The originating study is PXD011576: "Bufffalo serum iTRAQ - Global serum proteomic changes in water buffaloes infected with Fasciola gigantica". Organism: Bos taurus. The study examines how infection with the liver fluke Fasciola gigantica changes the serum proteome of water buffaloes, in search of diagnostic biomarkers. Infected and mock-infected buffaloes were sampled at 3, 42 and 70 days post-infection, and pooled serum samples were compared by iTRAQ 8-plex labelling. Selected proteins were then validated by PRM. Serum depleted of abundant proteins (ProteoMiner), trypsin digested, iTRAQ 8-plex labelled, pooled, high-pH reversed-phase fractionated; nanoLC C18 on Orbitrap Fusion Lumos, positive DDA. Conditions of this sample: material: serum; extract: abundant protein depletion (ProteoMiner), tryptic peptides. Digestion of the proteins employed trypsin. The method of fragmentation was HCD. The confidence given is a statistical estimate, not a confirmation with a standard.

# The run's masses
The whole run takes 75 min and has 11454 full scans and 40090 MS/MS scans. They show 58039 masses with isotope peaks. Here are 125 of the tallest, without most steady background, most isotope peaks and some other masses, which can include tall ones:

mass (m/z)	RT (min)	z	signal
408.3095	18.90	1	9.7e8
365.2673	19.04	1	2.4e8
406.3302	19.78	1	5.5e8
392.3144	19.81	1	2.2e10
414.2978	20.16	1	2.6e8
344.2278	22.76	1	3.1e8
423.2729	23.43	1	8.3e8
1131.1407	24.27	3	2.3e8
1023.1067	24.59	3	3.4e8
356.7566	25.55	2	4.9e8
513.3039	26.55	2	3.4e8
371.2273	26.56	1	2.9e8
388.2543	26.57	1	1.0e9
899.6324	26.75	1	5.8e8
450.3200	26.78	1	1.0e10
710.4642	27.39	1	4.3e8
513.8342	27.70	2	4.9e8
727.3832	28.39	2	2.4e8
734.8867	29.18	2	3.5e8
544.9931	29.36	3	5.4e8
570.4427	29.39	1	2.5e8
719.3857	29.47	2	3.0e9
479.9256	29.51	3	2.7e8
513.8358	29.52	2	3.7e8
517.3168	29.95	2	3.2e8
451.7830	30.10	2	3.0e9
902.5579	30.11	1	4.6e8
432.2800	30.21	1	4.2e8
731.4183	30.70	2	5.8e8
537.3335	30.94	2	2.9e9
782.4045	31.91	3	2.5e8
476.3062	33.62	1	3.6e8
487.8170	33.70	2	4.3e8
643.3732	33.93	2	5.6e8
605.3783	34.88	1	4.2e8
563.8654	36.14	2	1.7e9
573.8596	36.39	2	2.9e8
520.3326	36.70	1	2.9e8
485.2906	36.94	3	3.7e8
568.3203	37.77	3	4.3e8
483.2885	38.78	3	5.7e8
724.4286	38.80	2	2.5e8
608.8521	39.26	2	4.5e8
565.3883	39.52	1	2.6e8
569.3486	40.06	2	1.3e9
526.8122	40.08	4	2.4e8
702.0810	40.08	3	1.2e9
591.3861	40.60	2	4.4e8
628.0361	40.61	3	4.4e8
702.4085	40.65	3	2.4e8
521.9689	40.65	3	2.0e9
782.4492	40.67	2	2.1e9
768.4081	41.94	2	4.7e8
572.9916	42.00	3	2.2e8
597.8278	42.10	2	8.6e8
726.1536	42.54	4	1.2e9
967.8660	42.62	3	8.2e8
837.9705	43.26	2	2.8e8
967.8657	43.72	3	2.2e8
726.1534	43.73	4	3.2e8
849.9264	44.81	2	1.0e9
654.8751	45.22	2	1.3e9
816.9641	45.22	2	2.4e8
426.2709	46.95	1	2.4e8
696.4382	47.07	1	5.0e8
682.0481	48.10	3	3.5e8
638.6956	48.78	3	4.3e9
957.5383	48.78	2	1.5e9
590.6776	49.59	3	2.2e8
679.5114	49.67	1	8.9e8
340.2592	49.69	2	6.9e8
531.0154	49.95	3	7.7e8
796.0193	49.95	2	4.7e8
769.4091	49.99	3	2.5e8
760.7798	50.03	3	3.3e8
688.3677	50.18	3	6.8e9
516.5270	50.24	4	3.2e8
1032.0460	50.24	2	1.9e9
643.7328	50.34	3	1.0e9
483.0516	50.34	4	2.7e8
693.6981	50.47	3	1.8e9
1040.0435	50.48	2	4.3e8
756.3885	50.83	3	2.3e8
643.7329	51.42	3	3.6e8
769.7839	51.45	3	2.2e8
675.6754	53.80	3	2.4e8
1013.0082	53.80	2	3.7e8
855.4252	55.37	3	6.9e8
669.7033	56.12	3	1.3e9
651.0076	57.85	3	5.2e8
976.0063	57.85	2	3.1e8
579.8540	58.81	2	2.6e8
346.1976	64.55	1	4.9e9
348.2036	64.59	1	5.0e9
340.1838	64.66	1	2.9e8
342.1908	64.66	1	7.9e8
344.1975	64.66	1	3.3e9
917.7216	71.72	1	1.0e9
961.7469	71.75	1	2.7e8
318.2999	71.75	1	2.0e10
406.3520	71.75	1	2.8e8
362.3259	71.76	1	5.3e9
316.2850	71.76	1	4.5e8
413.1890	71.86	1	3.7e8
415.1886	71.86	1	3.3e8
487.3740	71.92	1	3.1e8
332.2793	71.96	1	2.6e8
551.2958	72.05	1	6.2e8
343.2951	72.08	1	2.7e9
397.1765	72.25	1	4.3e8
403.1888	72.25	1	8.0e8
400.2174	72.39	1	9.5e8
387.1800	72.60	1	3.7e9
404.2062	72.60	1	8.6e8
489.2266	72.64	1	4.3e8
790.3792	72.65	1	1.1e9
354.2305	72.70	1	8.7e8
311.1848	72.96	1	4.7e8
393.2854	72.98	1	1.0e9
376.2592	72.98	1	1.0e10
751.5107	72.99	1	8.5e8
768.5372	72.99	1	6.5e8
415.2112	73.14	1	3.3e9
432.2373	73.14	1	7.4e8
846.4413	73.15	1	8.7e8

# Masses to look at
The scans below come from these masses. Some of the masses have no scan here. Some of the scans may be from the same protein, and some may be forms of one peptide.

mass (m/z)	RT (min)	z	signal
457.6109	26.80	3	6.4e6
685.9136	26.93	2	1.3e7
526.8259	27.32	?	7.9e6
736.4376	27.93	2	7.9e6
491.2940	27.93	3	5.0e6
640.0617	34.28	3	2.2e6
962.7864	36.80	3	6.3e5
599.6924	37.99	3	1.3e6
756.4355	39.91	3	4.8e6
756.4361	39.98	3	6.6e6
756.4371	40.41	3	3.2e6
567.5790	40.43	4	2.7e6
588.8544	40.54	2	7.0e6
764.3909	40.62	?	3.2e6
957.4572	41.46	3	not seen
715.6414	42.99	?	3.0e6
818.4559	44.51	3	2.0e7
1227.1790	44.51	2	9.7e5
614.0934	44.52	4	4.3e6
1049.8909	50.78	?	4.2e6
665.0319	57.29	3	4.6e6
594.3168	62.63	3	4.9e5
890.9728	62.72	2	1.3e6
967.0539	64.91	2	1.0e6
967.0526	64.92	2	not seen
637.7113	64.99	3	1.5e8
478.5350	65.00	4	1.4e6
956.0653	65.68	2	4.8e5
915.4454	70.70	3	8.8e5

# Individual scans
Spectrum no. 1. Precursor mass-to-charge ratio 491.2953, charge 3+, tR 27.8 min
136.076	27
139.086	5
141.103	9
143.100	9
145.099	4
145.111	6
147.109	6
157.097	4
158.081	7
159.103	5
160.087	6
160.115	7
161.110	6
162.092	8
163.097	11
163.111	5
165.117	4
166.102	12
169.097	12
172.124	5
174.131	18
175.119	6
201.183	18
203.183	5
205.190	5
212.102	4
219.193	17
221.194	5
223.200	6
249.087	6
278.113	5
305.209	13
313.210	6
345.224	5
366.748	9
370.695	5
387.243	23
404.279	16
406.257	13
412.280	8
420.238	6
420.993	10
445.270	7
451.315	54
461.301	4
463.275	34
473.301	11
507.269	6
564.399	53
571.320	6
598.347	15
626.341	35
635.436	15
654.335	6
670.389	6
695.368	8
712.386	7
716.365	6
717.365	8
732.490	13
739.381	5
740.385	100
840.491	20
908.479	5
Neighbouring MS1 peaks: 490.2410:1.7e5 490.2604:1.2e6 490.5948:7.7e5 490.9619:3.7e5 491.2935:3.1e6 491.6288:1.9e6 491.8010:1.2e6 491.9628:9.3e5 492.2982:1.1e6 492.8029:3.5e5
Peak annotations: 451.315 [y_1 +K(+304.21)], 564.399 [y_2 +L], 635.436 [y_3 +A], 732.490 [y_4 +P], 366.748 [y_4²⁺], 406.257 [b_1 +(+304.21)-T], 463.275 [b_2 +G], 626.341 [b_3 +Y], 740.385 [b_4 +N], 908.479 [b_6 +PA], 445.270 [b_2-H2O], 598.347 [a_3], 712.386 [a_4], 141.103 [internal PA-CO], 169.097 [internal PA], 212.102 [internal NP], 278.113 [internal YN], 136.076 [imm Y], 305.209 [tag ion]
Sequences that fit: {"(+304.21)-TGYNPALK(+304.21)": "near certain"}
From: Ig-like domain-containing protein (A0AAA9SHI3, Bos taurus)

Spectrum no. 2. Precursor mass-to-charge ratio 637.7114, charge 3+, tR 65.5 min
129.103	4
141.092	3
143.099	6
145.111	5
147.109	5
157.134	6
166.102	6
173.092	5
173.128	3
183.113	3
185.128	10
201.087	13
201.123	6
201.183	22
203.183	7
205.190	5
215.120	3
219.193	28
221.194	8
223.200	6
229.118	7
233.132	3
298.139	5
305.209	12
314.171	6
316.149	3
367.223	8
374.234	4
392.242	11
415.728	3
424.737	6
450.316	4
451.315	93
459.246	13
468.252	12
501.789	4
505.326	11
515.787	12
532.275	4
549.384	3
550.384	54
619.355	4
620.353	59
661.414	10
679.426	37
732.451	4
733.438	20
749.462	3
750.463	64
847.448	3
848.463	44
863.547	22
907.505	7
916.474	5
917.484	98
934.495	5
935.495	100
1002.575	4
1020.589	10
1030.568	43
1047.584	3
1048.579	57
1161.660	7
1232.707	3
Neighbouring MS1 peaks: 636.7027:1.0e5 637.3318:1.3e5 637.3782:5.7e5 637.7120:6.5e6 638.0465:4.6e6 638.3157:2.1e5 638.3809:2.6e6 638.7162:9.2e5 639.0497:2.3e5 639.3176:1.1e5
Peak annotations: 451.315 [y_1 +K(+304.21)], 550.384 [y_2 +V], 679.426 [y_3 +E], 750.463 [y_4 +A], 863.547 [y_5 +I], 392.242 [b_1 +(+304.21)-S], 505.326 [b_2 +L], 620.353 [b_3 +D], 733.438 [b_4 +L], 848.463 [b_5 +D], 935.495 [b_6 +S], 1048.579 [b_7 +I], 1161.660 [b_8 +I], 1232.707 [b_9 +A], 661.414 [y_3-H2O], 732.451 [y_4-H2O], 367.223 [y_4-NH3²⁺], 917.484 [b_6-H2O], 1030.568 [b_7-H2O], 907.505 [a_6], 1020.589 [a_7], 157.134 [internal IA-CO], 173.092 [internal AE-CO], 173.128 [internal SI-CO], 183.113 [internal SI-H2O], 185.128 [internal IA], 201.087 [internal AE], 201.123 [internal SI], 229.118 [internal LD], 298.139 [internal LDS-H2O], 314.171 [internal IAE], 316.149 [internal LDS], 305.209 [tag ion]
Sequences that fit: {"(+304.21)-SLDLDSIIAEVK(+304.21)": "near certain"}
From: Keratin, type II cytoskeletal 1 (KRT1, P04264, Homo sapiens) (or a close relative), a common contaminant

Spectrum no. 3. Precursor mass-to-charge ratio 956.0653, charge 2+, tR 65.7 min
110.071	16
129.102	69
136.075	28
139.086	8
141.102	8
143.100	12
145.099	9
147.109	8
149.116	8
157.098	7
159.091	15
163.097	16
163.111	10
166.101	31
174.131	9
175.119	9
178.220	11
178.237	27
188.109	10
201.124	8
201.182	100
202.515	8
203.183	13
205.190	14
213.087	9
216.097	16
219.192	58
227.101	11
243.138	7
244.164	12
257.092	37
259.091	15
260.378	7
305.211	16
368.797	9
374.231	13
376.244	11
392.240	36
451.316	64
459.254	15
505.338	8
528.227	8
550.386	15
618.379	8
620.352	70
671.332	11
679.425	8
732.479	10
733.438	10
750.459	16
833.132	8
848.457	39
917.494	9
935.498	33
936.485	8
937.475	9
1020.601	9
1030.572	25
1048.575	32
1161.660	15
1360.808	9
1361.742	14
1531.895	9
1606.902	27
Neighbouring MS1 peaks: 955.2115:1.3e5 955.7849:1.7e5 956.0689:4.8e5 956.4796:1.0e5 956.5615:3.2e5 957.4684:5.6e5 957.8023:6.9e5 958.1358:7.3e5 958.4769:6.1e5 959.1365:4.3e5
The same neutral mass as scan 2, in a different charge state and at about the same time. Recurring here: scan 2's b_5, b_6, b_7, b_8, y_1, y_2, y_3 and y_4.
Peak annotations: 451.316 [y_1 +K(+304.21)], 550.386 [y_2 +V], 679.425 [y_3 +E], 750.459 [y_4 +A], 392.240 [b_1 +(+304.21)-S], 620.352 [b_3 +LD], 733.438 [b_4 +L], 848.457 [b_5 +D], 935.498 [b_6 +S], 1048.575 [b_7 +I], 1161.660 [b_8 +I], 1361.742 [b_10 +AE], 917.494 [b_6-H2O], 1030.572 [b_7-H2O], 305.211 [tag ion]
Sequences that fit: {"(+304.21)-SLDLDSIIAEVK(+304.21)": "near certain"}
From: Keratin, type II cytoskeletal 1 (KRT1, P04264, Homo sapiens) (or a close relative), a common contaminant

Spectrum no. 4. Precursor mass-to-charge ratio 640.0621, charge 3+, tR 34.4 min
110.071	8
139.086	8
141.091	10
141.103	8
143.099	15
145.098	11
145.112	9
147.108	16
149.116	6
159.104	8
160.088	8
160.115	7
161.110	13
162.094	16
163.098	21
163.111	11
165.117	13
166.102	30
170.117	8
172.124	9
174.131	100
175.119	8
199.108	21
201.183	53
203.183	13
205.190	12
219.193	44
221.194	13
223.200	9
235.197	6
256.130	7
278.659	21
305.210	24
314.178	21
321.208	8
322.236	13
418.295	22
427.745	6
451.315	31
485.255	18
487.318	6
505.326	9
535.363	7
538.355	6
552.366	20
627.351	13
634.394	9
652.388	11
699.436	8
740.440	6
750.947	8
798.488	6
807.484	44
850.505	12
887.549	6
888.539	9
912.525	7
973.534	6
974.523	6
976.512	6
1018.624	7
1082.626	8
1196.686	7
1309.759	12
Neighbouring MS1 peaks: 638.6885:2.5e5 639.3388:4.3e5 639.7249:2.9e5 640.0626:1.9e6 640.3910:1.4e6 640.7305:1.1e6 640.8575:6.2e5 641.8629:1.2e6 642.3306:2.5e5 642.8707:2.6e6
Peak annotations: 451.315 [y_1 +K(+304.21)], 538.355 [y_2 +S], 652.388 [y_3 +N], 750.947 [y_8²⁺], 418.295 [b_1 +(+304.21)-L], 505.326 [b_2 +S], 487.318 [b_2-H2O], 634.394 [precursor-NH3³⁺], 305.210 [tag ion]
Sequences that fit: {"(+304.21)-LSITK(+304.21)DNSK(+304.21)": "very likely"}
From: Ig-like domain-containing protein (A0AAA9SHI3, Bos taurus)

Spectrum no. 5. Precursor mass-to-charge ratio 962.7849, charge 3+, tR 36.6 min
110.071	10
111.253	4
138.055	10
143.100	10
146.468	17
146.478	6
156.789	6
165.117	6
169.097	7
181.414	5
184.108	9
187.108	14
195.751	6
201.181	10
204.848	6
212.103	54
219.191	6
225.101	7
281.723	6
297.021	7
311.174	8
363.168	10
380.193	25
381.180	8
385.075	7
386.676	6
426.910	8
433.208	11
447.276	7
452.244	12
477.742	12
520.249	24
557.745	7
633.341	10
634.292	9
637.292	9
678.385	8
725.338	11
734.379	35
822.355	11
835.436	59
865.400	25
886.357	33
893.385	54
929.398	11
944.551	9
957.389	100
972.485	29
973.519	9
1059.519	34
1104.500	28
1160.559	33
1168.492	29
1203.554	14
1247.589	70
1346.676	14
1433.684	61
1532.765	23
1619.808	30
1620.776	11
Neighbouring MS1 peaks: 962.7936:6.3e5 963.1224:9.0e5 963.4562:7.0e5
Peak annotations: 433.208 [y_5], 520.249 [y_6 +S], 633.341 [y_7 +I], 734.379 [y_8 +T], 835.436 [y_9 +T], 972.485 [y_10 +H], 1059.519 [y_11 +S], 1160.559 [y_12 +T], 1247.589 [y_13 +S], 1346.676 [y_14 +V], 1433.684 [y_15 +S], 1532.765 [y_16 +V], 1619.808 [y_17 +S], 452.244 [b_1 +[+304.2054]-M[+15.9949]], 725.338 [b_4 +SGE], 886.357 [b_5 +C[+58.0055]], 957.389 [b_6 +A], 1168.492 [b_8 +PN], 477.742 [y_10-H2O²⁺], 822.355 [b_5-CH4SO], 1104.500 [b_8-CH4SO], 1203.554 [b_9-CH4SO], 929.398 [a_6], 169.097 [internal AP], 184.108 [internal PN-CO], 187.108 [internal VS], 212.103 [internal PN], 110.071 [imm H]
Sequences that fit: {"[+304.2054]-M[+15.9949]SGEC[+58.0055]APNVSVSVSTSHTTISGGGSR": "very likely"}
From: Keratin, type II cytoskeletal 1 (KRT1, P04264, Homo sapiens) (or a close relative), a common contaminant

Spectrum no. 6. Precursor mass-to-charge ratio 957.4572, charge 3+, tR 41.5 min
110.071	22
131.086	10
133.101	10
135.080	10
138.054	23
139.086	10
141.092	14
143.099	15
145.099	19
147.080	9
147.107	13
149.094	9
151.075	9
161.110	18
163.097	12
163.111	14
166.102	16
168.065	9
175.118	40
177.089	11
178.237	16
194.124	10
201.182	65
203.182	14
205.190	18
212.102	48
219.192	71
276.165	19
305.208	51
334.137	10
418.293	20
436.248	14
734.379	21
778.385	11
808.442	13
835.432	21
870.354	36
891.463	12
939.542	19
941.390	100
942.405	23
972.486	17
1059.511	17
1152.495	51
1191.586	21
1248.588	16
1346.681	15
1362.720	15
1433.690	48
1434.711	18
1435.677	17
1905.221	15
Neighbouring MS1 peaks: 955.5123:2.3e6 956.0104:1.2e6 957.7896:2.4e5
Relative to scan 5, this peptide measures about 15.98 Da lighter. Shared peaks include scan 5's y_8, y_9, y_10, y_11, y_14 and y_15. Shifted by that mass: scan 5's b_5 to 870.354, b_6 to 941.390, b_8 to 1152.495.
Peak annotations: 175.118 [y_1 +R], 734.379 [y_8], 835.432 [y_9 +T], 972.486 [y_10 +H], 1059.511 [y_11 +S], 1346.681 [y_14 +VST], 1433.690 [y_15 +S], 436.248 [b_1 +[+304.2054]-M], 870.354 [b_5], 941.390 [b_6 +A], 1152.495 [b_8 +PN], 1435.677 [precursor²⁺], 110.071 [imm H]
Sequences that fit: {"[+304.2054]-MSGEC[+58.0055]APNVSVSVSTSHTTISGGGSR": "very likely"}
From: Keratin, type II cytoskeletal 1 (KRT1, P04264, Homo sapiens) (or a close relative), a common contaminant

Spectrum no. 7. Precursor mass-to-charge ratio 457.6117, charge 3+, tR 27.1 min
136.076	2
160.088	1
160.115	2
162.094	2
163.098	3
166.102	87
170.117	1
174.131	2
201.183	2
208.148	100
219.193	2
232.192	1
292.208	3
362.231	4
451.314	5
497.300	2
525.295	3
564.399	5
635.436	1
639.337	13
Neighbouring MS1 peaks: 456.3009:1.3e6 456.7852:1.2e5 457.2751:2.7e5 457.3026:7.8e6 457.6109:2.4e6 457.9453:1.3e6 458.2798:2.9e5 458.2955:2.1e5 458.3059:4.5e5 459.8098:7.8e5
Compared with scan 1, this peptide measures about 101.05 Da lighter. Recurring here: scan 1's y_1, y_2 and y_3. Moved by the same mass: that scan's b_2 to 362.231 (b_1 here), b_3 to 525.295 (b_2 here), b_4 to 639.337 (b_3 here).
Peak annotations: 451.314 [y_1 +K(+304.21)], 564.399 [y_2 +L], 635.436 [y_3 +A], 362.231 [b_1 +(+304.21)-G], 525.295 [b_2 +Y], 639.337 [b_3 +N], 497.300 [a_2], 136.076 [imm Y]
Sequences that fit: {"(+304.21)-GYNPALK(+304.21)": "very likely"}
From: Ig-like domain-containing protein (A0AAA9SHI3, Bos taurus)

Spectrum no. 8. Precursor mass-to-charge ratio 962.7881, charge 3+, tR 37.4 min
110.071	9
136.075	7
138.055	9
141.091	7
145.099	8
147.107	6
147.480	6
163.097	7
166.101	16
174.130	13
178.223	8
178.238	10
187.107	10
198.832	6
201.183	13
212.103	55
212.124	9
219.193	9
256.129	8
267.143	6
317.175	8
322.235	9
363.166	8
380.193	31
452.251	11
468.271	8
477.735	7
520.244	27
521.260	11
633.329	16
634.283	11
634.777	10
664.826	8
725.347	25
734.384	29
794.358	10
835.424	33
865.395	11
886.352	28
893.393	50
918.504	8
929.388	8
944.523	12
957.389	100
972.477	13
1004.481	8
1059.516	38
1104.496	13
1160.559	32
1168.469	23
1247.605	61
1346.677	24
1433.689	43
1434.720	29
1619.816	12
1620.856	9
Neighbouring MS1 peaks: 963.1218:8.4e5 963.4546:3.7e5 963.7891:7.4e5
The same precursor as scan 5. The peaks in common include scan 5's y_9, y_10, y_11, y_12, y_13, y_14, y_15 and y_17.
Peak annotations: 520.244 [y_6], 633.329 [y_7 +I], 317.175 [y_7²⁺], 734.384 [y_8 +T], 835.424 [y_9 +T], 972.477 [y_10 +H], 1059.516 [y_11 +S], 1160.559 [y_12 +T], 1247.605 [y_13 +S], 1346.677 [y_14 +V], 1433.689 [y_15 +S], 1619.816 [y_17 +SV], 452.251 [b_1 +[+304.2054]-M[+15.9949]], 725.347 [b_4 +SGE], 886.352 [b_5 +C[+58.0055]], 957.389 [b_6 +A], 1168.469 [b_8 +PN], 477.735 [y_10-H2O²⁺], 664.826 [y_14-H2O²⁺], 521.260 [b_2-H2O], 893.393 [b_6-CH4SO], 1104.496 [b_8-CH4SO], 187.107 [internal VS], 212.103 [internal PN], 110.071 [imm H]
Sequences that fit: {"[+304.2054]-M[+15.9949]SGEC[+58.0055]APNVSVSVSTSHTTISGGGSR": "very likely"}
From: Keratin, type II cytoskeletal 1 (KRT1, P04264, Homo sapiens) (or a close relative), a common contaminant

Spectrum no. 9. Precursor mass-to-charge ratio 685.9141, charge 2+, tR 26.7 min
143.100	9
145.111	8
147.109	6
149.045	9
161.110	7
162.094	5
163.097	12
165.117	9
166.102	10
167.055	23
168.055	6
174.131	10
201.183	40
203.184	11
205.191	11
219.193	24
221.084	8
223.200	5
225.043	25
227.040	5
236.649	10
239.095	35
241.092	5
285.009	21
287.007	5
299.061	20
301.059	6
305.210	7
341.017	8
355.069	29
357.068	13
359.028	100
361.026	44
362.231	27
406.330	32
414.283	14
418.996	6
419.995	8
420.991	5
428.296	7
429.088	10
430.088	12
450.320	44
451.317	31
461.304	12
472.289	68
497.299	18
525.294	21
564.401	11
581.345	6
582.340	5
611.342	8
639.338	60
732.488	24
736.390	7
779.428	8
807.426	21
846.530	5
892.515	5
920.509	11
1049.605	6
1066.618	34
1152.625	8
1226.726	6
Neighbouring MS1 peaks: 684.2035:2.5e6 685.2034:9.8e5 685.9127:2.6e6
Same neutral mass as scan 7, in a different charge state and at about the same time. Recurring here: that scan's b_1, b_2, b_3, y_1 and y_2.
Peak annotations: 451.317 [y_1 +K(+304.21)], 564.401 [y_2 +L], 732.488 [y_4 +PA], 846.530 [y_5 +N], 362.231 [b_1 +(+304.21)-G], 525.294 [b_2 +Y], 639.338 [b_3 +N], 736.390 [b_4 +P], 807.426 [b_5 +A], 920.509 [b_6 +L], 497.299 [a_2], 611.342 [a_3], 779.428 [a_5], 892.515 [a_6], 305.210 [tag ion]
Sequences that fit: {"(+304.21)-GYNPALK(+304.21)": "near certain"}
From: Ig-like domain-containing protein (A0AAA9SHI3, Bos taurus)

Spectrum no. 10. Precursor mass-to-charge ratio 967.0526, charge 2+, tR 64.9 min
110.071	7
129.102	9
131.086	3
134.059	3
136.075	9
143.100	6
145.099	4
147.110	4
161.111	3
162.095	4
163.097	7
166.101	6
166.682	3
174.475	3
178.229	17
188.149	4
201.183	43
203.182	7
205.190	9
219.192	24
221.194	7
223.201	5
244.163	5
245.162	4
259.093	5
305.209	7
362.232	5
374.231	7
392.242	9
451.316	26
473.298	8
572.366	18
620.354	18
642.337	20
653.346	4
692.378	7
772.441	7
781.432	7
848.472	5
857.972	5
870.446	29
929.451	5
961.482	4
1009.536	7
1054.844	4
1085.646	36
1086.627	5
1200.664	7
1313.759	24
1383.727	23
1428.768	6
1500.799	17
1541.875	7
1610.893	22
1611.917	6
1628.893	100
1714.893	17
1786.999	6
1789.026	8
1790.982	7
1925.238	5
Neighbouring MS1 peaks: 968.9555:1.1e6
Against scan 3, this peptide measures about 21.97 Da heavier. The peaks in common include that scan's b_1, b_3, b_5 and y_1. Moved by the same mass: that scan's b_10 to 1383.727, y_4 to 772.441.
Peak annotations: 451.316 [y_1 +K(+304.21)], 772.441 [y_4 +AE(+21.98)V], 1085.646 [y_7 +SII], 1200.664 [y_8 +D], 1313.759 [y_9 +L], 1428.768 [y_10 +D], 1541.875 [y_11 +L], 392.242 [b_1 +(+304.21)-S], 620.354 [b_3 +LD], 848.472 [b_5 +LD], 1383.727 [b_10]
Sequences that fit: {"(+304.21)-SLDLDSIIAEVK(+304.21) with a sodium ion in place of a proton (+21.982 Da) (unlocalised)": "very likely"}
From: Keratin, type II cytoskeletal 1 (KRT1, P04264, Homo sapiens) (or a close relative), a common contaminant

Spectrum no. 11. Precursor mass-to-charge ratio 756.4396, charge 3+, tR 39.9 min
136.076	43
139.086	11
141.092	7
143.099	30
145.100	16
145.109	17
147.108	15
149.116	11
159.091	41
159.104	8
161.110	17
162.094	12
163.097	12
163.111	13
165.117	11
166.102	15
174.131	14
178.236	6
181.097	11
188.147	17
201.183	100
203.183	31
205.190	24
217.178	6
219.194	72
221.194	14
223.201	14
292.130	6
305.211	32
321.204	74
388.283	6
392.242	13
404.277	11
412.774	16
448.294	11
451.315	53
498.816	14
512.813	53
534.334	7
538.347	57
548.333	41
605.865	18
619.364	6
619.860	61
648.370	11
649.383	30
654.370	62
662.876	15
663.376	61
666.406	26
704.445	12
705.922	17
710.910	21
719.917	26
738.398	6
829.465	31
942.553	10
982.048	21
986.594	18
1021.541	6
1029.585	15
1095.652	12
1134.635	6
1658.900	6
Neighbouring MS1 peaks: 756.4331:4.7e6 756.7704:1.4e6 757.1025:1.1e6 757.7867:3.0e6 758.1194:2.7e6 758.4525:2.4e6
Peak annotations: 451.315 [y_1 +K(+304.21)], 538.347 [y_2 +S], 666.406 [y_3 +Q], 829.465 [y_4 +Y], 942.553 [y_5 +L], 1029.585 [y_6 +S], 392.242 [b_1 +(+304.21)-S], 412.774 [b_2²⁺ +K(+304.21)], 448.294 [b_3²⁺ +A], 512.813 [b_4²⁺ +E], 1095.652 [b_5 +A], 548.333 [b_5²⁺], 619.860 [b_6²⁺ +E(+14.02)], 663.376 [b_7²⁺ +S], 719.917 [b_8²⁺ +L], 649.383 [y_3-NH3], 654.370 [b_7-H2O²⁺], 710.910 [b_8-H2O²⁺], 292.130 [internal YQ], 136.076 [imm Y], 305.211 [tag ion]
Sequences that fit: {"(+304.21)-SK(+304.21)AEAE(+14.02)SLYQSK(+304.21)": "very likely"}
From: Keratin, type II cytoskeletal 1 (KRT1, P04264, Homo sapiens) (or a close relative), a common contaminant

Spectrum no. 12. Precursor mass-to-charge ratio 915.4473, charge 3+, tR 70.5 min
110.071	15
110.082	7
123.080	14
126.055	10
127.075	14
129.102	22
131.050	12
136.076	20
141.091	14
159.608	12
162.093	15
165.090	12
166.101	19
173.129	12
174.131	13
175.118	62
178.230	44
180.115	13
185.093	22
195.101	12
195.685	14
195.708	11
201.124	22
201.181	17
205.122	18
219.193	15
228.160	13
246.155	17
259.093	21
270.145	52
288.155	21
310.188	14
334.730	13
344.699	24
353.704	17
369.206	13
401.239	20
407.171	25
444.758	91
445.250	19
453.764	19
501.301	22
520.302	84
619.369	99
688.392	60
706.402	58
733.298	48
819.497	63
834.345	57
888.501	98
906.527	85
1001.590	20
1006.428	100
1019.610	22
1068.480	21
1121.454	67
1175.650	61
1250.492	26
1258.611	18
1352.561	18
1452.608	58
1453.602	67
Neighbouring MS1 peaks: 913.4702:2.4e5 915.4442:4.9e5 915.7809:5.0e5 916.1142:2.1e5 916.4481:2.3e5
Peak annotations: 175.118 [y_1 +R], 246.155 [y_2 +A], 407.171 [y_3 +C[+58.0055]], 733.298 [y_5 +YY], 834.345 [y_6 +T], 1006.428 [y_8 +TA], 1121.454 [y_9 +D], 1250.492 [y_10 +E], 1452.608 [y_12 +TT], 520.302 [b_2 +[+304.2054]-SQ], 619.369 [b_3 +V], 706.402 [b_4 +S], 819.497 [b_5 +L], 906.527 [b_6 +S], 1019.610 [b_7 +L], 688.392 [b_4-H2O], 888.501 [b_6-H2O], 1001.590 [b_7-H2O], 1175.650 [b_9-H2O], 173.129 [internal SL-CO], 201.124 [internal SL], 270.145 [internal SLS-H2O], 288.155 [internal SLS], 401.239 [internal SLSL], 136.076 [imm Y], 1453.602 [y_12 13C]
Sequences that fit: {"[+304.2054]-SQVSLSLSSVTTEDTATYYC[+58.0055]AR": "very likely"}
From: Ig-like domain-containing protein (A0AAA9SHI3, Bos taurus)

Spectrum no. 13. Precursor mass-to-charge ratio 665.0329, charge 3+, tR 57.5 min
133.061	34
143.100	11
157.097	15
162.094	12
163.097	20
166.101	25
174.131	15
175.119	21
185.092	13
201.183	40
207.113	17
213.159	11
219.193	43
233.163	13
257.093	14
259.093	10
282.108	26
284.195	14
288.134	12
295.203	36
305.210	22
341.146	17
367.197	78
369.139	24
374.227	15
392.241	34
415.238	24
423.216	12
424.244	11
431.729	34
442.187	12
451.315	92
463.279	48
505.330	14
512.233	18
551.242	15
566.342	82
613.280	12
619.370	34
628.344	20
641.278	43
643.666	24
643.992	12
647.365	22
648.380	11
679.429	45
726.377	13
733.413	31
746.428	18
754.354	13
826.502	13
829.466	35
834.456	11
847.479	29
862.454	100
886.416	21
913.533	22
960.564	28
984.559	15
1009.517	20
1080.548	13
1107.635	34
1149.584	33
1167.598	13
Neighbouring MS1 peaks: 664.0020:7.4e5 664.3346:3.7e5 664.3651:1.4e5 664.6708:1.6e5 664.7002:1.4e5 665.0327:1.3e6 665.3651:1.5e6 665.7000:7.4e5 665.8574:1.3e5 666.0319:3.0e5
Peak annotations: 451.315 [y_1 +K(+304.21)], 566.342 [y_2 +D], 679.429 [y_3 +I], 826.502 [y_4 +F], 913.533 [y_5 +S], 984.559 [y_6 +A], 392.241 [b_1 +(+304.21)-S], 505.330 [b_2 +L], 619.370 [b_3 +N], 733.413 [b_4 +N], 862.454 [b_5 +Q(+0.98)], 1009.517 [b_6 +F], 1080.548 [b_7 +A], 1167.598 [b_8 +S], 1149.584 [b_8-H2O], 834.456 [a_5], 305.210 [tag ion]
Sequences that fit: {"(+304.21)-SLNNQ(+0.98)FASFIDK(+304.21)": "very likely"}
From: Keratin, type II cytoskeletal 1 (KRT1, P04264, Homo sapiens) (or a close relative), a common contaminant

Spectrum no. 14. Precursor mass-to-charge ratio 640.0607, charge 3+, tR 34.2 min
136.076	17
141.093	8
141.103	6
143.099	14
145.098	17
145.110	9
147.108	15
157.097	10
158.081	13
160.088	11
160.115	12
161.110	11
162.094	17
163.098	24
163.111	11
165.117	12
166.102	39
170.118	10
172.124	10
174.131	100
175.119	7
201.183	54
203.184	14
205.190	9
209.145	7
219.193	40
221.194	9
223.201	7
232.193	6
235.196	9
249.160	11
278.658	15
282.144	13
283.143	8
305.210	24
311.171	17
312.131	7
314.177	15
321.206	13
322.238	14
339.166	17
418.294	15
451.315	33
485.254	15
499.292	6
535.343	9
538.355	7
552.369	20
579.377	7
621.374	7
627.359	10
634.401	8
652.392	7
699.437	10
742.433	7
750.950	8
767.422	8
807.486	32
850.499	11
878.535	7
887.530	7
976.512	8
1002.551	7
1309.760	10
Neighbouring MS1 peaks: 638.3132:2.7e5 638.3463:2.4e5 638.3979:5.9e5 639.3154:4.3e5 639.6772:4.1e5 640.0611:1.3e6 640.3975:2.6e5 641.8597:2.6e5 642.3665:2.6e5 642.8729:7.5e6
The same precursor as scan 4 and at about the same time. Recurring here: that scan's b_1, y_1, y_2, y_3 and y_8²⁺.
Peak annotations: 451.315 [y_1 +K(+304.21)], 538.355 [y_2 +S], 652.392 [y_3 +N], 767.422 [y_4 +D], 750.950 [y_8²⁺], 418.294 [b_1 +(+304.21)-L], 742.433 [y_8-NH3²⁺], 305.210 [tag ion]
Sequences that fit: {"(+304.21)-LSITK(+304.21)DNSK(+304.21)": "very likely"}
From: Ig-like domain-containing protein (A0AAA9SHI3, Bos taurus)

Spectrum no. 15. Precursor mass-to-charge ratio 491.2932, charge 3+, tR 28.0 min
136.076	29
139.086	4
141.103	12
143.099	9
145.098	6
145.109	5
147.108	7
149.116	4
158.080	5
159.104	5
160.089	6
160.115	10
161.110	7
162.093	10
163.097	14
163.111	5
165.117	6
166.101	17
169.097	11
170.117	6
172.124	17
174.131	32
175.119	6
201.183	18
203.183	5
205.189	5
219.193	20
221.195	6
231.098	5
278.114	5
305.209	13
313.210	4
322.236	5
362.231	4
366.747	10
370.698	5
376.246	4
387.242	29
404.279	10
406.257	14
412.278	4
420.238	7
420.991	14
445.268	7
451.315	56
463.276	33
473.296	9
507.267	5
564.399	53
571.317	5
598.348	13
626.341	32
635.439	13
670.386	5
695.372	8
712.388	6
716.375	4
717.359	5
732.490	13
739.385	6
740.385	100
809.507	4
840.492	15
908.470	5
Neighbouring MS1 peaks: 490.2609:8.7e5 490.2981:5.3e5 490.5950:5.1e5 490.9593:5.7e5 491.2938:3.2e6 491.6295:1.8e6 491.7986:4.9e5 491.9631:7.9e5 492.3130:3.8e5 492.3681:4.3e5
Same precursor as scan 1 and at about the same time. Recurring here: scan 1's b_3, b_4, b_6, y_1, y_2, y_3, y_4 and y_4²⁺.
Peak annotations: 451.315 [y_1 +K(+304.21)], 564.399 [y_2 +L], 635.439 [y_3 +A], 732.490 [y_4 +P], 366.747 [y_4²⁺], 406.257 [b_1 +(+304.21)-T], 463.276 [b_2 +G], 626.341 [b_3 +Y], 740.385 [b_4 +N], 908.470 [b_6 +PA], 445.268 [b_2-H2O], 598.348 [a_3], 712.388 [a_4], 141.103 [internal PA-CO], 169.097 [internal PA], 278.114 [internal YN], 136.076 [imm Y], 305.209 [tag ion]
Sequences that fit: {"(+304.21)-TGYNPALK(+304.21)": "near certain"}
From: Ig-like domain-containing protein (A0AAA9SHI3, Bos taurus)

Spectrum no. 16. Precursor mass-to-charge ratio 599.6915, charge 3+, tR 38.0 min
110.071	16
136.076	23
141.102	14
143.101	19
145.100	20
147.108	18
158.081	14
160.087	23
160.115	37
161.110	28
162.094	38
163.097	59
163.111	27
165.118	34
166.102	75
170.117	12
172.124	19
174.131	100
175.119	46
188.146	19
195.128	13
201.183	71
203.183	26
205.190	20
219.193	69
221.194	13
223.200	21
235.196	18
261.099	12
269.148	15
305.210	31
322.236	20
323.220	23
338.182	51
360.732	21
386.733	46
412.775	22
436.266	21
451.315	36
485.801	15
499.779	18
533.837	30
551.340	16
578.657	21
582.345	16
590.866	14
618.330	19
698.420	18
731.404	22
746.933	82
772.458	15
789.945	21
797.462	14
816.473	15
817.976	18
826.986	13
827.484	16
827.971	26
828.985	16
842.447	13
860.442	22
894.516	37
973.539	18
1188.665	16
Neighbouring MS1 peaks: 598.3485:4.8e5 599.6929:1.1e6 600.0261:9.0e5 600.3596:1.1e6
Peak annotations: 175.119 [y_1 +R], 618.330 [y_5], 731.404 [y_6 +I], 860.442 [y_7 +E], 973.539 [y_8 +I], 412.775 [b_2²⁺ +(+304.21)-SK(+304.21)], 533.837 [b_4²⁺ +IE], 698.420 [b_7²⁺ +ISE], 842.447 [y_7-H2O], 305.210 [tag ion]
Sequences that fit: {"(+304.21)-SK(+304.21)IEISELNR": "likely"}
From: Keratin, type II cytoskeletal 1 (KRT1, P04264, Homo sapiens) (or a close relative), a common contaminant, if the peptide is right

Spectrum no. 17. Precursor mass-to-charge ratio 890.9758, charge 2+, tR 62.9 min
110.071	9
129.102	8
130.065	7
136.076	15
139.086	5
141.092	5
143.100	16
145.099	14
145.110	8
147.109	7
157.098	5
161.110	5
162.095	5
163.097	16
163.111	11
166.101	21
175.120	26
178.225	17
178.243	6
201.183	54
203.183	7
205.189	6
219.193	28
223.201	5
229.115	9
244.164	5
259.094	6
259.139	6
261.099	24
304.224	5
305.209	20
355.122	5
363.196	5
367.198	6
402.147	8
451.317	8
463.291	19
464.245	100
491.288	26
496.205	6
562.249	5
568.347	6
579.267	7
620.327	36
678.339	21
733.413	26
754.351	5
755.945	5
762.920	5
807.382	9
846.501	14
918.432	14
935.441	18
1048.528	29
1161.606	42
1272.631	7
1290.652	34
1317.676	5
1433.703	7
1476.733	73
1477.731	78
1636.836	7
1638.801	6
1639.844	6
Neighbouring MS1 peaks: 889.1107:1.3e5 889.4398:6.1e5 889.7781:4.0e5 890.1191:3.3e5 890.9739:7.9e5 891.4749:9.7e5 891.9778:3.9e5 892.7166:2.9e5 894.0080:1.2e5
Peak annotations: 175.120 [y_1 +R], 363.196 [y_3 +ST], 464.245 [y_4 +T], 579.267 [y_5 +D], 678.339 [y_6 +V], 807.382 [y_7 +Q(+0.98)], 935.441 [y_8 +Q], 1048.528 [y_9 +L], 1161.606 [y_10 +L], 1290.652 [y_11 +E], 491.288 [b_1 +(+304.21)-W], 620.327 [b_2 +E], 733.413 [b_3 +L], 846.501 [b_4 +L], 1317.676 [b_8], 259.139 [y_2-NH3], 562.249 [y_5-NH3], 918.432 [y_8-NH3], 1272.631 [y_11-H2O], 463.291 [a_1], 229.115 [internal Q(+0.98)V], 305.209 [tag ion]
Sequences that fit: {"(+304.21)-WELLQQ(+0.98)VDTSTR": "very likely"}
From: Keratin, type II cytoskeletal 1 (KRT1, P04264, Homo sapiens) (or a close relative), a common contaminant

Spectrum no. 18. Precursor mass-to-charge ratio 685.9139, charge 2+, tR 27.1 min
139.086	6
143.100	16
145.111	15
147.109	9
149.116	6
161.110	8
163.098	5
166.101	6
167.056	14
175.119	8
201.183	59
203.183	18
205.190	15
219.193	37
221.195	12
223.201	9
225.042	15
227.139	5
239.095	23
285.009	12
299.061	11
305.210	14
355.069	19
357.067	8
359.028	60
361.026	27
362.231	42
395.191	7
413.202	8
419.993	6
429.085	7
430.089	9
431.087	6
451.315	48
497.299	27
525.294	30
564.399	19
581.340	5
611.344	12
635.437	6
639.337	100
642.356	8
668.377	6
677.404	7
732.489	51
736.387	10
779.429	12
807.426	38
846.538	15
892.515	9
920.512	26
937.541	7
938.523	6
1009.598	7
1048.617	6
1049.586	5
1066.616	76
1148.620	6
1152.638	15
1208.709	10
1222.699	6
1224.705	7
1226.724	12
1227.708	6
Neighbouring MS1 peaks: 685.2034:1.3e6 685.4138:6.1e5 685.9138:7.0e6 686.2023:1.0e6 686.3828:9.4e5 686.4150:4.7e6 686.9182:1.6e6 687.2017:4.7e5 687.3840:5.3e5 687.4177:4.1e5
Same neutral mass as scan 7, at another charge and at about the same time. Shared peaks include scan 7's b_1, b_2, b_3, y_1, y_2 and y_3.
Peak annotations: 451.315 [y_1 +K(+304.21)], 564.399 [y_2 +L], 635.437 [y_3 +A], 732.489 [y_4 +P], 846.538 [y_5 +N], 1009.598 [y_6 +Y], 362.231 [b_1 +(+304.21)-G], 525.294 [b_2 +Y], 639.337 [b_3 +N], 736.387 [b_4 +P], 807.426 [b_5 +A], 920.512 [b_6 +L], 497.299 [a_2], 611.344 [a_3], 779.429 [a_5], 892.515 [a_6], 677.404 [precursor-NH3²⁺], 305.210 [tag ion]
Sequences that fit: {"(+304.21)-GYNPALK(+304.21)": "near certain"}
From: Ig-like domain-containing protein (A0AAA9SHI3, Bos taurus)

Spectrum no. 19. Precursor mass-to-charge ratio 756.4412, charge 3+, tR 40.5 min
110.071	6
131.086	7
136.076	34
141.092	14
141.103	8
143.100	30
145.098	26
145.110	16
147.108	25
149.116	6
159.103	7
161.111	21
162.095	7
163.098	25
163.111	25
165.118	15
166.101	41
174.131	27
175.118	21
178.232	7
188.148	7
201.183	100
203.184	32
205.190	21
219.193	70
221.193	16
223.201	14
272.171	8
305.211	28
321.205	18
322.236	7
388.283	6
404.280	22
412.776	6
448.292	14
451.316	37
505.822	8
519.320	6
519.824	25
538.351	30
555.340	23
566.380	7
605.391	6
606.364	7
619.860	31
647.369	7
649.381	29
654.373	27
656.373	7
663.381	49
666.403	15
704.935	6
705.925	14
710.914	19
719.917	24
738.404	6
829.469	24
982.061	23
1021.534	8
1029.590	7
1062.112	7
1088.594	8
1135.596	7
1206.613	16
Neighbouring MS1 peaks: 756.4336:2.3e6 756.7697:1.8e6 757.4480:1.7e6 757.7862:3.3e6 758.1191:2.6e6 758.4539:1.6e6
The same precursor as scan 11. A modification may sit on another residue here, which would move the fragments between the two sites. Shared peaks include that scan's b_6²⁺, b_7²⁺, b_8²⁺, y_1, y_2, y_3, y_4 and y_6.
Peak annotations: 451.316 [y_1 +K(+304.21)], 538.351 [y_2 +S], 666.403 [y_3 +Q], 829.469 [y_4 +Y], 1029.590 [y_6 +SL], 412.776 [b_2²⁺ +(+304.21)-SK(+304.21)], 448.292 [b_3²⁺ +A], 519.824 [b_4²⁺ +E(+14.02)], 555.340 [b_5²⁺ +A], 619.860 [b_6²⁺ +E], 663.381 [b_7²⁺ +S], 719.917 [b_8²⁺ +L], 649.381 [y_3-NH3], 654.373 [b_7-H2O²⁺], 710.914 [b_8-H2O²⁺], 136.076 [imm Y], 305.211 [tag ion]
Sequences that fit: {"(+304.21)-SK(+304.21)AE(+14.02)AESLYQSK(+304.21)": "very likely"}
From: Keratin, type II cytoskeletal 1 (KRT1, P04264, Homo sapiens) (or a close relative), a common contaminant

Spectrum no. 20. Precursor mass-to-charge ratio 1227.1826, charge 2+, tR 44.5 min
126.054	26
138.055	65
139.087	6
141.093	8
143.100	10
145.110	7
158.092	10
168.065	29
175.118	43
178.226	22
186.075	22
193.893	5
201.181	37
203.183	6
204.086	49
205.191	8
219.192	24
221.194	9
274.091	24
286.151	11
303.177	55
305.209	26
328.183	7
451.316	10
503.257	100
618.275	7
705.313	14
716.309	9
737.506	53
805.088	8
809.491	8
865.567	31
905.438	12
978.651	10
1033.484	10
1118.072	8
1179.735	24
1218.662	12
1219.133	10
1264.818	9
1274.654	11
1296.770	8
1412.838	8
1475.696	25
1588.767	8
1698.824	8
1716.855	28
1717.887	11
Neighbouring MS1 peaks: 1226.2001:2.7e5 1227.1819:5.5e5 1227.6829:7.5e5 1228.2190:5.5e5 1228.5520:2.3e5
Peak annotations: 175.118 [y_1 +R], 303.177 [y_2 +Q], 503.257 [y_4 +AE], 618.275 [y_5 +D], 705.313 [y_6 +S], 905.438 [y_8 +SI], 1033.484 [y_9 +Q], 1274.654 [y_11 +LQ], 1475.696 [y_13 +SN], 1588.767 [y_14 +I], 1716.855 [y_15 +Q], 737.506 [b_1 +(+304.21)-K(+304.21)], 865.567 [b_2 +Q], 978.651 [b_3 +I], 1179.735 [b_5 +SN], 158.092 [y_1-NH3], 286.151 [y_2-NH3], 1698.824 [y_15-H2O], 809.491 [b_9-H2O²⁺], 1218.662 [precursor-NH3²⁺], 305.209 [tag ion]
Sequences that fit: {"(+304.21)-K(+304.21)QISNLQQSISDAEQR": "near certain"}
From: Keratin, type II cytoskeletal 1 (KRT1, P04264, Homo sapiens) (or a close relative), a common contaminant

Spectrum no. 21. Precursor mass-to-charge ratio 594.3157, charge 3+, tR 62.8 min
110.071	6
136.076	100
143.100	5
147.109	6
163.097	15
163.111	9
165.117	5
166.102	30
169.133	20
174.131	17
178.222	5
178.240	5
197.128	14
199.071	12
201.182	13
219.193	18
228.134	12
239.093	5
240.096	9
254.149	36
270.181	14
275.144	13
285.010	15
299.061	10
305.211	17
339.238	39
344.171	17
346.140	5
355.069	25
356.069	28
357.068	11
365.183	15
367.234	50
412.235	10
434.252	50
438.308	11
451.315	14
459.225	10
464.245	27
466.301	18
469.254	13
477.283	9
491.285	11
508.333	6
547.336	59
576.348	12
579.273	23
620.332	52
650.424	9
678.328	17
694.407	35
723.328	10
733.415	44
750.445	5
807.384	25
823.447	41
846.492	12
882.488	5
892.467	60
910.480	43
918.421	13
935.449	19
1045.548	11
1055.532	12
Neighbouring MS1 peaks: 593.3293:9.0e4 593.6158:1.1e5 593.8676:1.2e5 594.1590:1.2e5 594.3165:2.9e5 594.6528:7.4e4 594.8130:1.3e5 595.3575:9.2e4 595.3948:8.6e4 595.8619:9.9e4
The same neutral mass as scan 17, in a different charge state and at about the same time. The peaks in common include that scan's b_1, b_2, b_3, b_4, y_4, y_5, y_7 and y_8.
Peak annotations: 464.245 [y_4], 579.273 [y_5 +D], 807.384 [y_7 +Q(+0.98)V], 935.449 [y_8 +Q], 491.285 [b_1 +(+304.21)-W], 620.332 [b_2 +E], 733.415 [b_3 +L], 846.492 [b_4 +L], 918.421 [y_8-NH3], 459.225 [y_8-H2O²⁺], 305.211 [tag ion]
Sequences that fit: {"(+304.21)-WELLQQ(+0.98)VDTSTR": "near certain"}
From: Keratin, type II cytoskeletal 1 (KRT1, P04264, Homo sapiens) (or a close relative), a common contaminant

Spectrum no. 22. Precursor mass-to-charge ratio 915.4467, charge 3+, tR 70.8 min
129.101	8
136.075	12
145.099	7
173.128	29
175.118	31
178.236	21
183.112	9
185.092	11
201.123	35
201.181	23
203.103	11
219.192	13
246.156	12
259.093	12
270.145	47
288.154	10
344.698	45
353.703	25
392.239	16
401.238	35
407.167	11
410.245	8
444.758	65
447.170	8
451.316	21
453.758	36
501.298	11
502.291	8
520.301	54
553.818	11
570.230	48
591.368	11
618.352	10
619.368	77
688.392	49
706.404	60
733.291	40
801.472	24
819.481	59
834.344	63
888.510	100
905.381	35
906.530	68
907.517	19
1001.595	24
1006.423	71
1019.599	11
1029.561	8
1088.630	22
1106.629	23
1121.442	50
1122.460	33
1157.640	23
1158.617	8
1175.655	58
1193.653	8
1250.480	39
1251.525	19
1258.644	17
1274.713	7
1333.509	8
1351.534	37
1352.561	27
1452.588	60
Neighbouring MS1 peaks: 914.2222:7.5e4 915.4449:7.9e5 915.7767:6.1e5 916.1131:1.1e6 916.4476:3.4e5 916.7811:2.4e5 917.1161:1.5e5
Same precursor as scan 12 and at about the same time. Recurring here: scan 12's y_2, y_3, y_5, y_6, y_8, y_9, y_10 and y_12.
Peak annotations: 175.118 [y_1 +R], 246.156 [y_2 +A], 407.167 [y_3 +C[+58.0055]], 570.230 [y_4 +Y], 733.291 [y_5 +Y], 834.344 [y_6 +T], 905.381 [y_7 +A], 1006.423 [y_8 +T], 1121.442 [y_9 +D], 1250.480 [y_10 +E], 1351.534 [y_11 +T], 1452.588 [y_12 +T], 392.239 [b_1 +[+304.2054]-S], 520.301 [b_2 +Q], 619.368 [b_3 +V], 706.404 [b_4 +S], 819.481 [b_5 +L], 1019.599 [b_7 +SL], 1106.629 [b_8 +S], 1193.653 [b_9 +S], 1333.509 [y_11-H2O], 502.291 [b_2-H2O], 688.392 [b_4-H2O], 801.472 [b_5-H2O], 888.510 [b_6-H2O], 1001.595 [b_7-H2O], 1088.630 [b_8-H2O], 1175.655 [b_9-H2O], 1274.713 [b_10-H2O], 591.368 [a_3], 173.128 [internal SL-CO], 183.112 [internal SL-H2O], 185.092 [internal TT-H2O], 201.123 [internal SL], 203.103 [internal TT], 270.145 [internal SLS-H2O], 288.154 [internal SLS], 401.238 [internal SLSL], 447.170 [internal TTED], 136.075 [imm Y]
Sequences that fit: {"[+304.2054]-SQVSLSLSSVTTEDTATYYC[+58.0055]AR": "very likely"}
From: Ig-like domain-containing protein (A0AAA9SHI3, Bos taurus)

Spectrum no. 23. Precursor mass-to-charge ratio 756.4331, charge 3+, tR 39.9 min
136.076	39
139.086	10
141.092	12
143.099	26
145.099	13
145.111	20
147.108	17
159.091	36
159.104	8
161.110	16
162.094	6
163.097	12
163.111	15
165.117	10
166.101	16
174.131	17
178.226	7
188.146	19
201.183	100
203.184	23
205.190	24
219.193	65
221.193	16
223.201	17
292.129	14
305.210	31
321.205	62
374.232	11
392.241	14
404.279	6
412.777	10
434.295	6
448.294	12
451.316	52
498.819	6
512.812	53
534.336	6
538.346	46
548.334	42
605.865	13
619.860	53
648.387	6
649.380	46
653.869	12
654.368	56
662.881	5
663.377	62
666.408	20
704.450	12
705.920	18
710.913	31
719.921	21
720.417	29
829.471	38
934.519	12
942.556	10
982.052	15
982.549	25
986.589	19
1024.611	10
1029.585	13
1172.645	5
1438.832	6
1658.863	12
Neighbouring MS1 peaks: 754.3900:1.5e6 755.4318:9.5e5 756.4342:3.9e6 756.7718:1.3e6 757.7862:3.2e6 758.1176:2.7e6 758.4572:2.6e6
The same precursor as scan 11 and at about the same time. Shared peaks include that scan's b_7²⁺, b_8²⁺, y_1, y_2, y_3, y_4, y_5 and y_6.
Peak annotations: 451.316 [y_1 +K(+304.21)], 538.346 [y_2 +S], 666.408 [y_3 +Q], 829.471 [y_4 +Y], 942.556 [y_5 +L], 1029.585 [y_6 +S], 1172.645 [y_7 +E(+14.02)], 392.241 [b_1 +(+304.21)-S], 412.777 [b_2²⁺ +K(+304.21)], 448.294 [b_3²⁺ +A], 1024.611 [b_4 +E], 512.812 [b_4²⁺], 548.334 [b_5²⁺ +A], 619.860 [b_6²⁺ +E(+14.02)], 663.377 [b_7²⁺ +S], 1438.832 [b_8 +L], 719.921 [b_8²⁺], 434.295 [y_1-NH3], 648.387 [y_3-H2O], 649.380 [y_3-NH3], 654.368 [b_7-H2O²⁺], 710.913 [b_8-H2O²⁺], 292.129 [internal YQ], 136.076 [imm Y], 305.210 [tag ion], 720.417 [b_8²⁺ 13C]
Sequences that fit: {"(+304.21)-SK(+304.21)AEAE(+14.02)SLYQSK(+304.21)": "very likely"}
From: Keratin, type II cytoskeletal 1 (KRT1, P04264, Homo sapiens) (or a close relative), a common contaminant

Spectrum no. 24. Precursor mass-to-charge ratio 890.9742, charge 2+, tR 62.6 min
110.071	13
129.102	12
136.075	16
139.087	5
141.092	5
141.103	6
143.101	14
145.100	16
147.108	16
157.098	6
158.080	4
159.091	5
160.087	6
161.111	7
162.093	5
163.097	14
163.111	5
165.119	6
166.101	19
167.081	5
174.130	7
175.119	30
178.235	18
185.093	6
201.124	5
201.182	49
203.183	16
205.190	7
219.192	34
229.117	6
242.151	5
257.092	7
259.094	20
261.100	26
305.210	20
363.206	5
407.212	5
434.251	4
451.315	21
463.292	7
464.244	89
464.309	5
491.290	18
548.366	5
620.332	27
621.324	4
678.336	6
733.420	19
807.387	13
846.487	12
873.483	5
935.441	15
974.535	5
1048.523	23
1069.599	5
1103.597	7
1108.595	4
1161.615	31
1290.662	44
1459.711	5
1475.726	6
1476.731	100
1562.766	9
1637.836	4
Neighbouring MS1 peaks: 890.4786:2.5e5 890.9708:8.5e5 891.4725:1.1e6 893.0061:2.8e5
Same precursor as scan 17 and at about the same time. Shared peaks include scan 17's y_1, y_4, y_6, y_7, y_8, y_9, y_10 and y_11.
Peak annotations: 175.119 [y_1 +R], 464.244 [y_4 +TST], 678.336 [y_6 +VD], 807.387 [y_7 +Q(+0.98)], 935.441 [y_8 +Q], 1048.523 [y_9 +L], 1161.615 [y_10 +L], 1290.662 [y_11 +E], 491.290 [b_1 +(+304.21)-W], 620.332 [b_2 +E], 733.420 [b_3 +L], 846.487 [b_4 +L], 1103.597 [b_6 +QQ(+0.98)], 463.292 [a_1], 159.091 [imm W], 305.210 [tag ion]
Sequences that fit: {"(+304.21)-WELLQQ(+0.98)VDTSTR": "very likely", "(+304.21)-WELLQ(+0.98)QVDTSTR": "long shot"}
From: Keratin, type II cytoskeletal 1 (KRT1, P04264, Homo sapiens) (or a close relative), a common contaminant

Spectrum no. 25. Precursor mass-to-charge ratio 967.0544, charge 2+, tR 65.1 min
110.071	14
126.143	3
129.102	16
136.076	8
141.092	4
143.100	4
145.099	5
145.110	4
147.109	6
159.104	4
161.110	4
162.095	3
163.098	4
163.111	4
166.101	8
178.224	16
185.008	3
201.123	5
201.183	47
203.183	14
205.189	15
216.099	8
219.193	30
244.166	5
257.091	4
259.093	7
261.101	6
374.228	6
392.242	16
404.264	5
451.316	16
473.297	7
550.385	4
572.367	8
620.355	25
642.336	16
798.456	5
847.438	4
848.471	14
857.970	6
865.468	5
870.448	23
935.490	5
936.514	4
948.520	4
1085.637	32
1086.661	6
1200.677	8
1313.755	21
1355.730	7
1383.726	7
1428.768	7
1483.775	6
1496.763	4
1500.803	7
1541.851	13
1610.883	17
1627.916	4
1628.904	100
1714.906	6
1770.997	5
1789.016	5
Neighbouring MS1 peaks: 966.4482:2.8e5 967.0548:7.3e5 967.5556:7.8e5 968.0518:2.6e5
Same precursor as scan 10 and at about the same time. The peaks in common include that scan's b_5, b_10, y_1, y_7, y_8, y_9, y_10 and y_11.
Peak annotations: 451.316 [y_1 +K(+304.21)], 550.385 [y_2 +V], 1085.637 [y_7], 1200.677 [y_8 +D], 1313.755 [y_9 +L], 1428.768 [y_10 +D], 1541.851 [y_11 +L], 392.242 [b_1 +(+304.21)-S], 620.355 [b_3 +LD], 848.471 [b_5 +LD], 935.490 [b_6 +S], 1383.726 [b_10], 1355.730 [a_10]
Sequences that fit: {"(+304.21)-SLDLDSIIAEVK(+304.21) + a sodium ion in place of a proton (+21.982 Da) (site open)": "very likely"}
From: Keratin, type II cytoskeletal 1 (KRT1, P04264, Homo sapiens) (or a close relative), a common contaminant

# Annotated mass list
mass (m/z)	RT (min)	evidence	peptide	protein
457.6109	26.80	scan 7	(+304.21)-GYNPALK(+304.21)	Ig-like domain-containing protein (A0AAA9SHI3)
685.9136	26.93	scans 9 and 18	(+304.21)-GYNPALK(+304.21)	Ig-like domain-containing protein (A0AAA9SHI3)
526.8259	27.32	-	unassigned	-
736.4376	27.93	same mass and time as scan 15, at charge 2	(+304.21)-TGYNPALK(+304.21)	Ig-like domain-containing protein (A0AAA9SHI3)
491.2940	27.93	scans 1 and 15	(+304.21)-TGYNPALK(+304.21)	Ig-like domain-containing protein (A0AAA9SHI3)
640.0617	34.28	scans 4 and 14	(+304.21)-LSITK(+304.21)DNSK(+304.21)	Ig-like domain-containing protein (A0AAA9SHI3)
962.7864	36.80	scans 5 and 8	[+304.2054]-M[+15.9949]SGEC[+58.0055]APNVSVSVSTSHTTISGGGSR	KRT1 of Homo sapiens (or a close relative), a contaminant
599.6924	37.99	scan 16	(+304.21)-SK(+304.21)IEISELNR (uncertain)	KRT1 of Homo sapiens (or a close relative), a contaminant, if the peptide is right
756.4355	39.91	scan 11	(+304.21)-SK(+304.21)AEAE(+14.02)SLYQSK(+304.21)	KRT1 of Homo sapiens (or a close relative), a contaminant
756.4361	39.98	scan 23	(+304.21)-SK(+304.21)AEAE(+14.02)SLYQSK(+304.21)	KRT1 of Homo sapiens (or a close relative), a contaminant
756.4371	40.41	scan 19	(+304.21)-SK(+304.21)AE(+14.02)AESLYQSK(+304.21)	KRT1 of Homo sapiens (or a close relative), a contaminant
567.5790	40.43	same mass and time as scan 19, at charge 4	(+304.21)-SK(+304.21)AE(+14.02)AESLYQSK(+304.21)	KRT1 of Homo sapiens (or a close relative), a contaminant
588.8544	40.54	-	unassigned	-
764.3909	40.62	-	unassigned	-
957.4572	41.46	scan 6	[+304.2054]-MSGEC[+58.0055]APNVSVSVSTSHTTISGGGSR	KRT1 of Homo sapiens (or a close relative), a contaminant
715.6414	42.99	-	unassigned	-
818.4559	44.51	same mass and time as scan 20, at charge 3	(+304.21)-K(+304.21)QISNLQQSISDAEQR	KRT1 of Homo sapiens (or a close relative), a contaminant
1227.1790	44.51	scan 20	(+304.21)-K(+304.21)QISNLQQSISDAEQR	KRT1 of Homo sapiens (or a close relative), a contaminant
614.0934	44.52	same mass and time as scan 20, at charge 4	(+304.21)-K(+304.21)QISNLQQSISDAEQR	KRT1 of Homo sapiens (or a close relative), a contaminant
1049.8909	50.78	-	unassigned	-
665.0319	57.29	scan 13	(+304.21)-SLNNQ(+0.98)FASFIDK(+304.21)	KRT1 of Homo sapiens (or a close relative), a contaminant
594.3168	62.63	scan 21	(+304.21)-WELLQQ(+0.98)VDTSTR	KRT1 of Homo sapiens (or a close relative), a contaminant
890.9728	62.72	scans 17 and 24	(+304.21)-WELLQQ(+0.98)VDTSTR	KRT1 of Homo sapiens (or a close relative), a contaminant
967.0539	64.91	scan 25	(+304.21)-SLDLDSIIAEVK(+304.21) with a sodium ion in place of a proton (+21.982 Da); the site is not settled	KRT1 of Homo sapiens (or a close relative), a contaminant
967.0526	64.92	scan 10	(+304.21)-SLDLDSIIAEVK(+304.21) with a sodium ion in place of a proton (+21.982 Da) (unlocalised)	KRT1 of Homo sapiens (or a close relative), a contaminant
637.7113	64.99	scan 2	(+304.21)-SLDLDSIIAEVK(+304.21)	KRT1 of Homo sapiens (or a close relative), a contaminant
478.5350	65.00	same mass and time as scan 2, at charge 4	(+304.21)-SLDLDSIIAEVK(+304.21)	KRT1 of Homo sapiens (or a close relative), a contaminant
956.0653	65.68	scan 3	(+304.21)-SLDLDSIIAEVK(+304.21)	KRT1 of Homo sapiens (or a close relative), a contaminant
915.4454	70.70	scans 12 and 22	[+304.2054]-SQVSLSLSSVTTEDTATYYC[+58.0055]AR	Ig-like domain-containing protein (A0AAA9SHI3)

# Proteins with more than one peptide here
- Scans 1, 4, 7, 9, 12, 14, 15, 18 and 22: 4 peptides of Ig-like domain-containing protein (A0AAA9SHI3, Bos taurus). These scans cover residues 76-83 and 86-116 of its 205 residues.
- Scans 2, 3, 5, 6, 8, 10, 11, 13, 17, 19, 20, 21, 23, 24 and 25: 6 peptides of Keratin, type II cytoskeletal 1 (KRT1, P04264, Homo sapiens), a common contaminant. These scans cover residues 186-197, 212-223, 344-355, 365-376, 417-432 and 493-518 of its 644 residues. 1 of the peptides could also come from a close relative. Scan 16 may belong here too.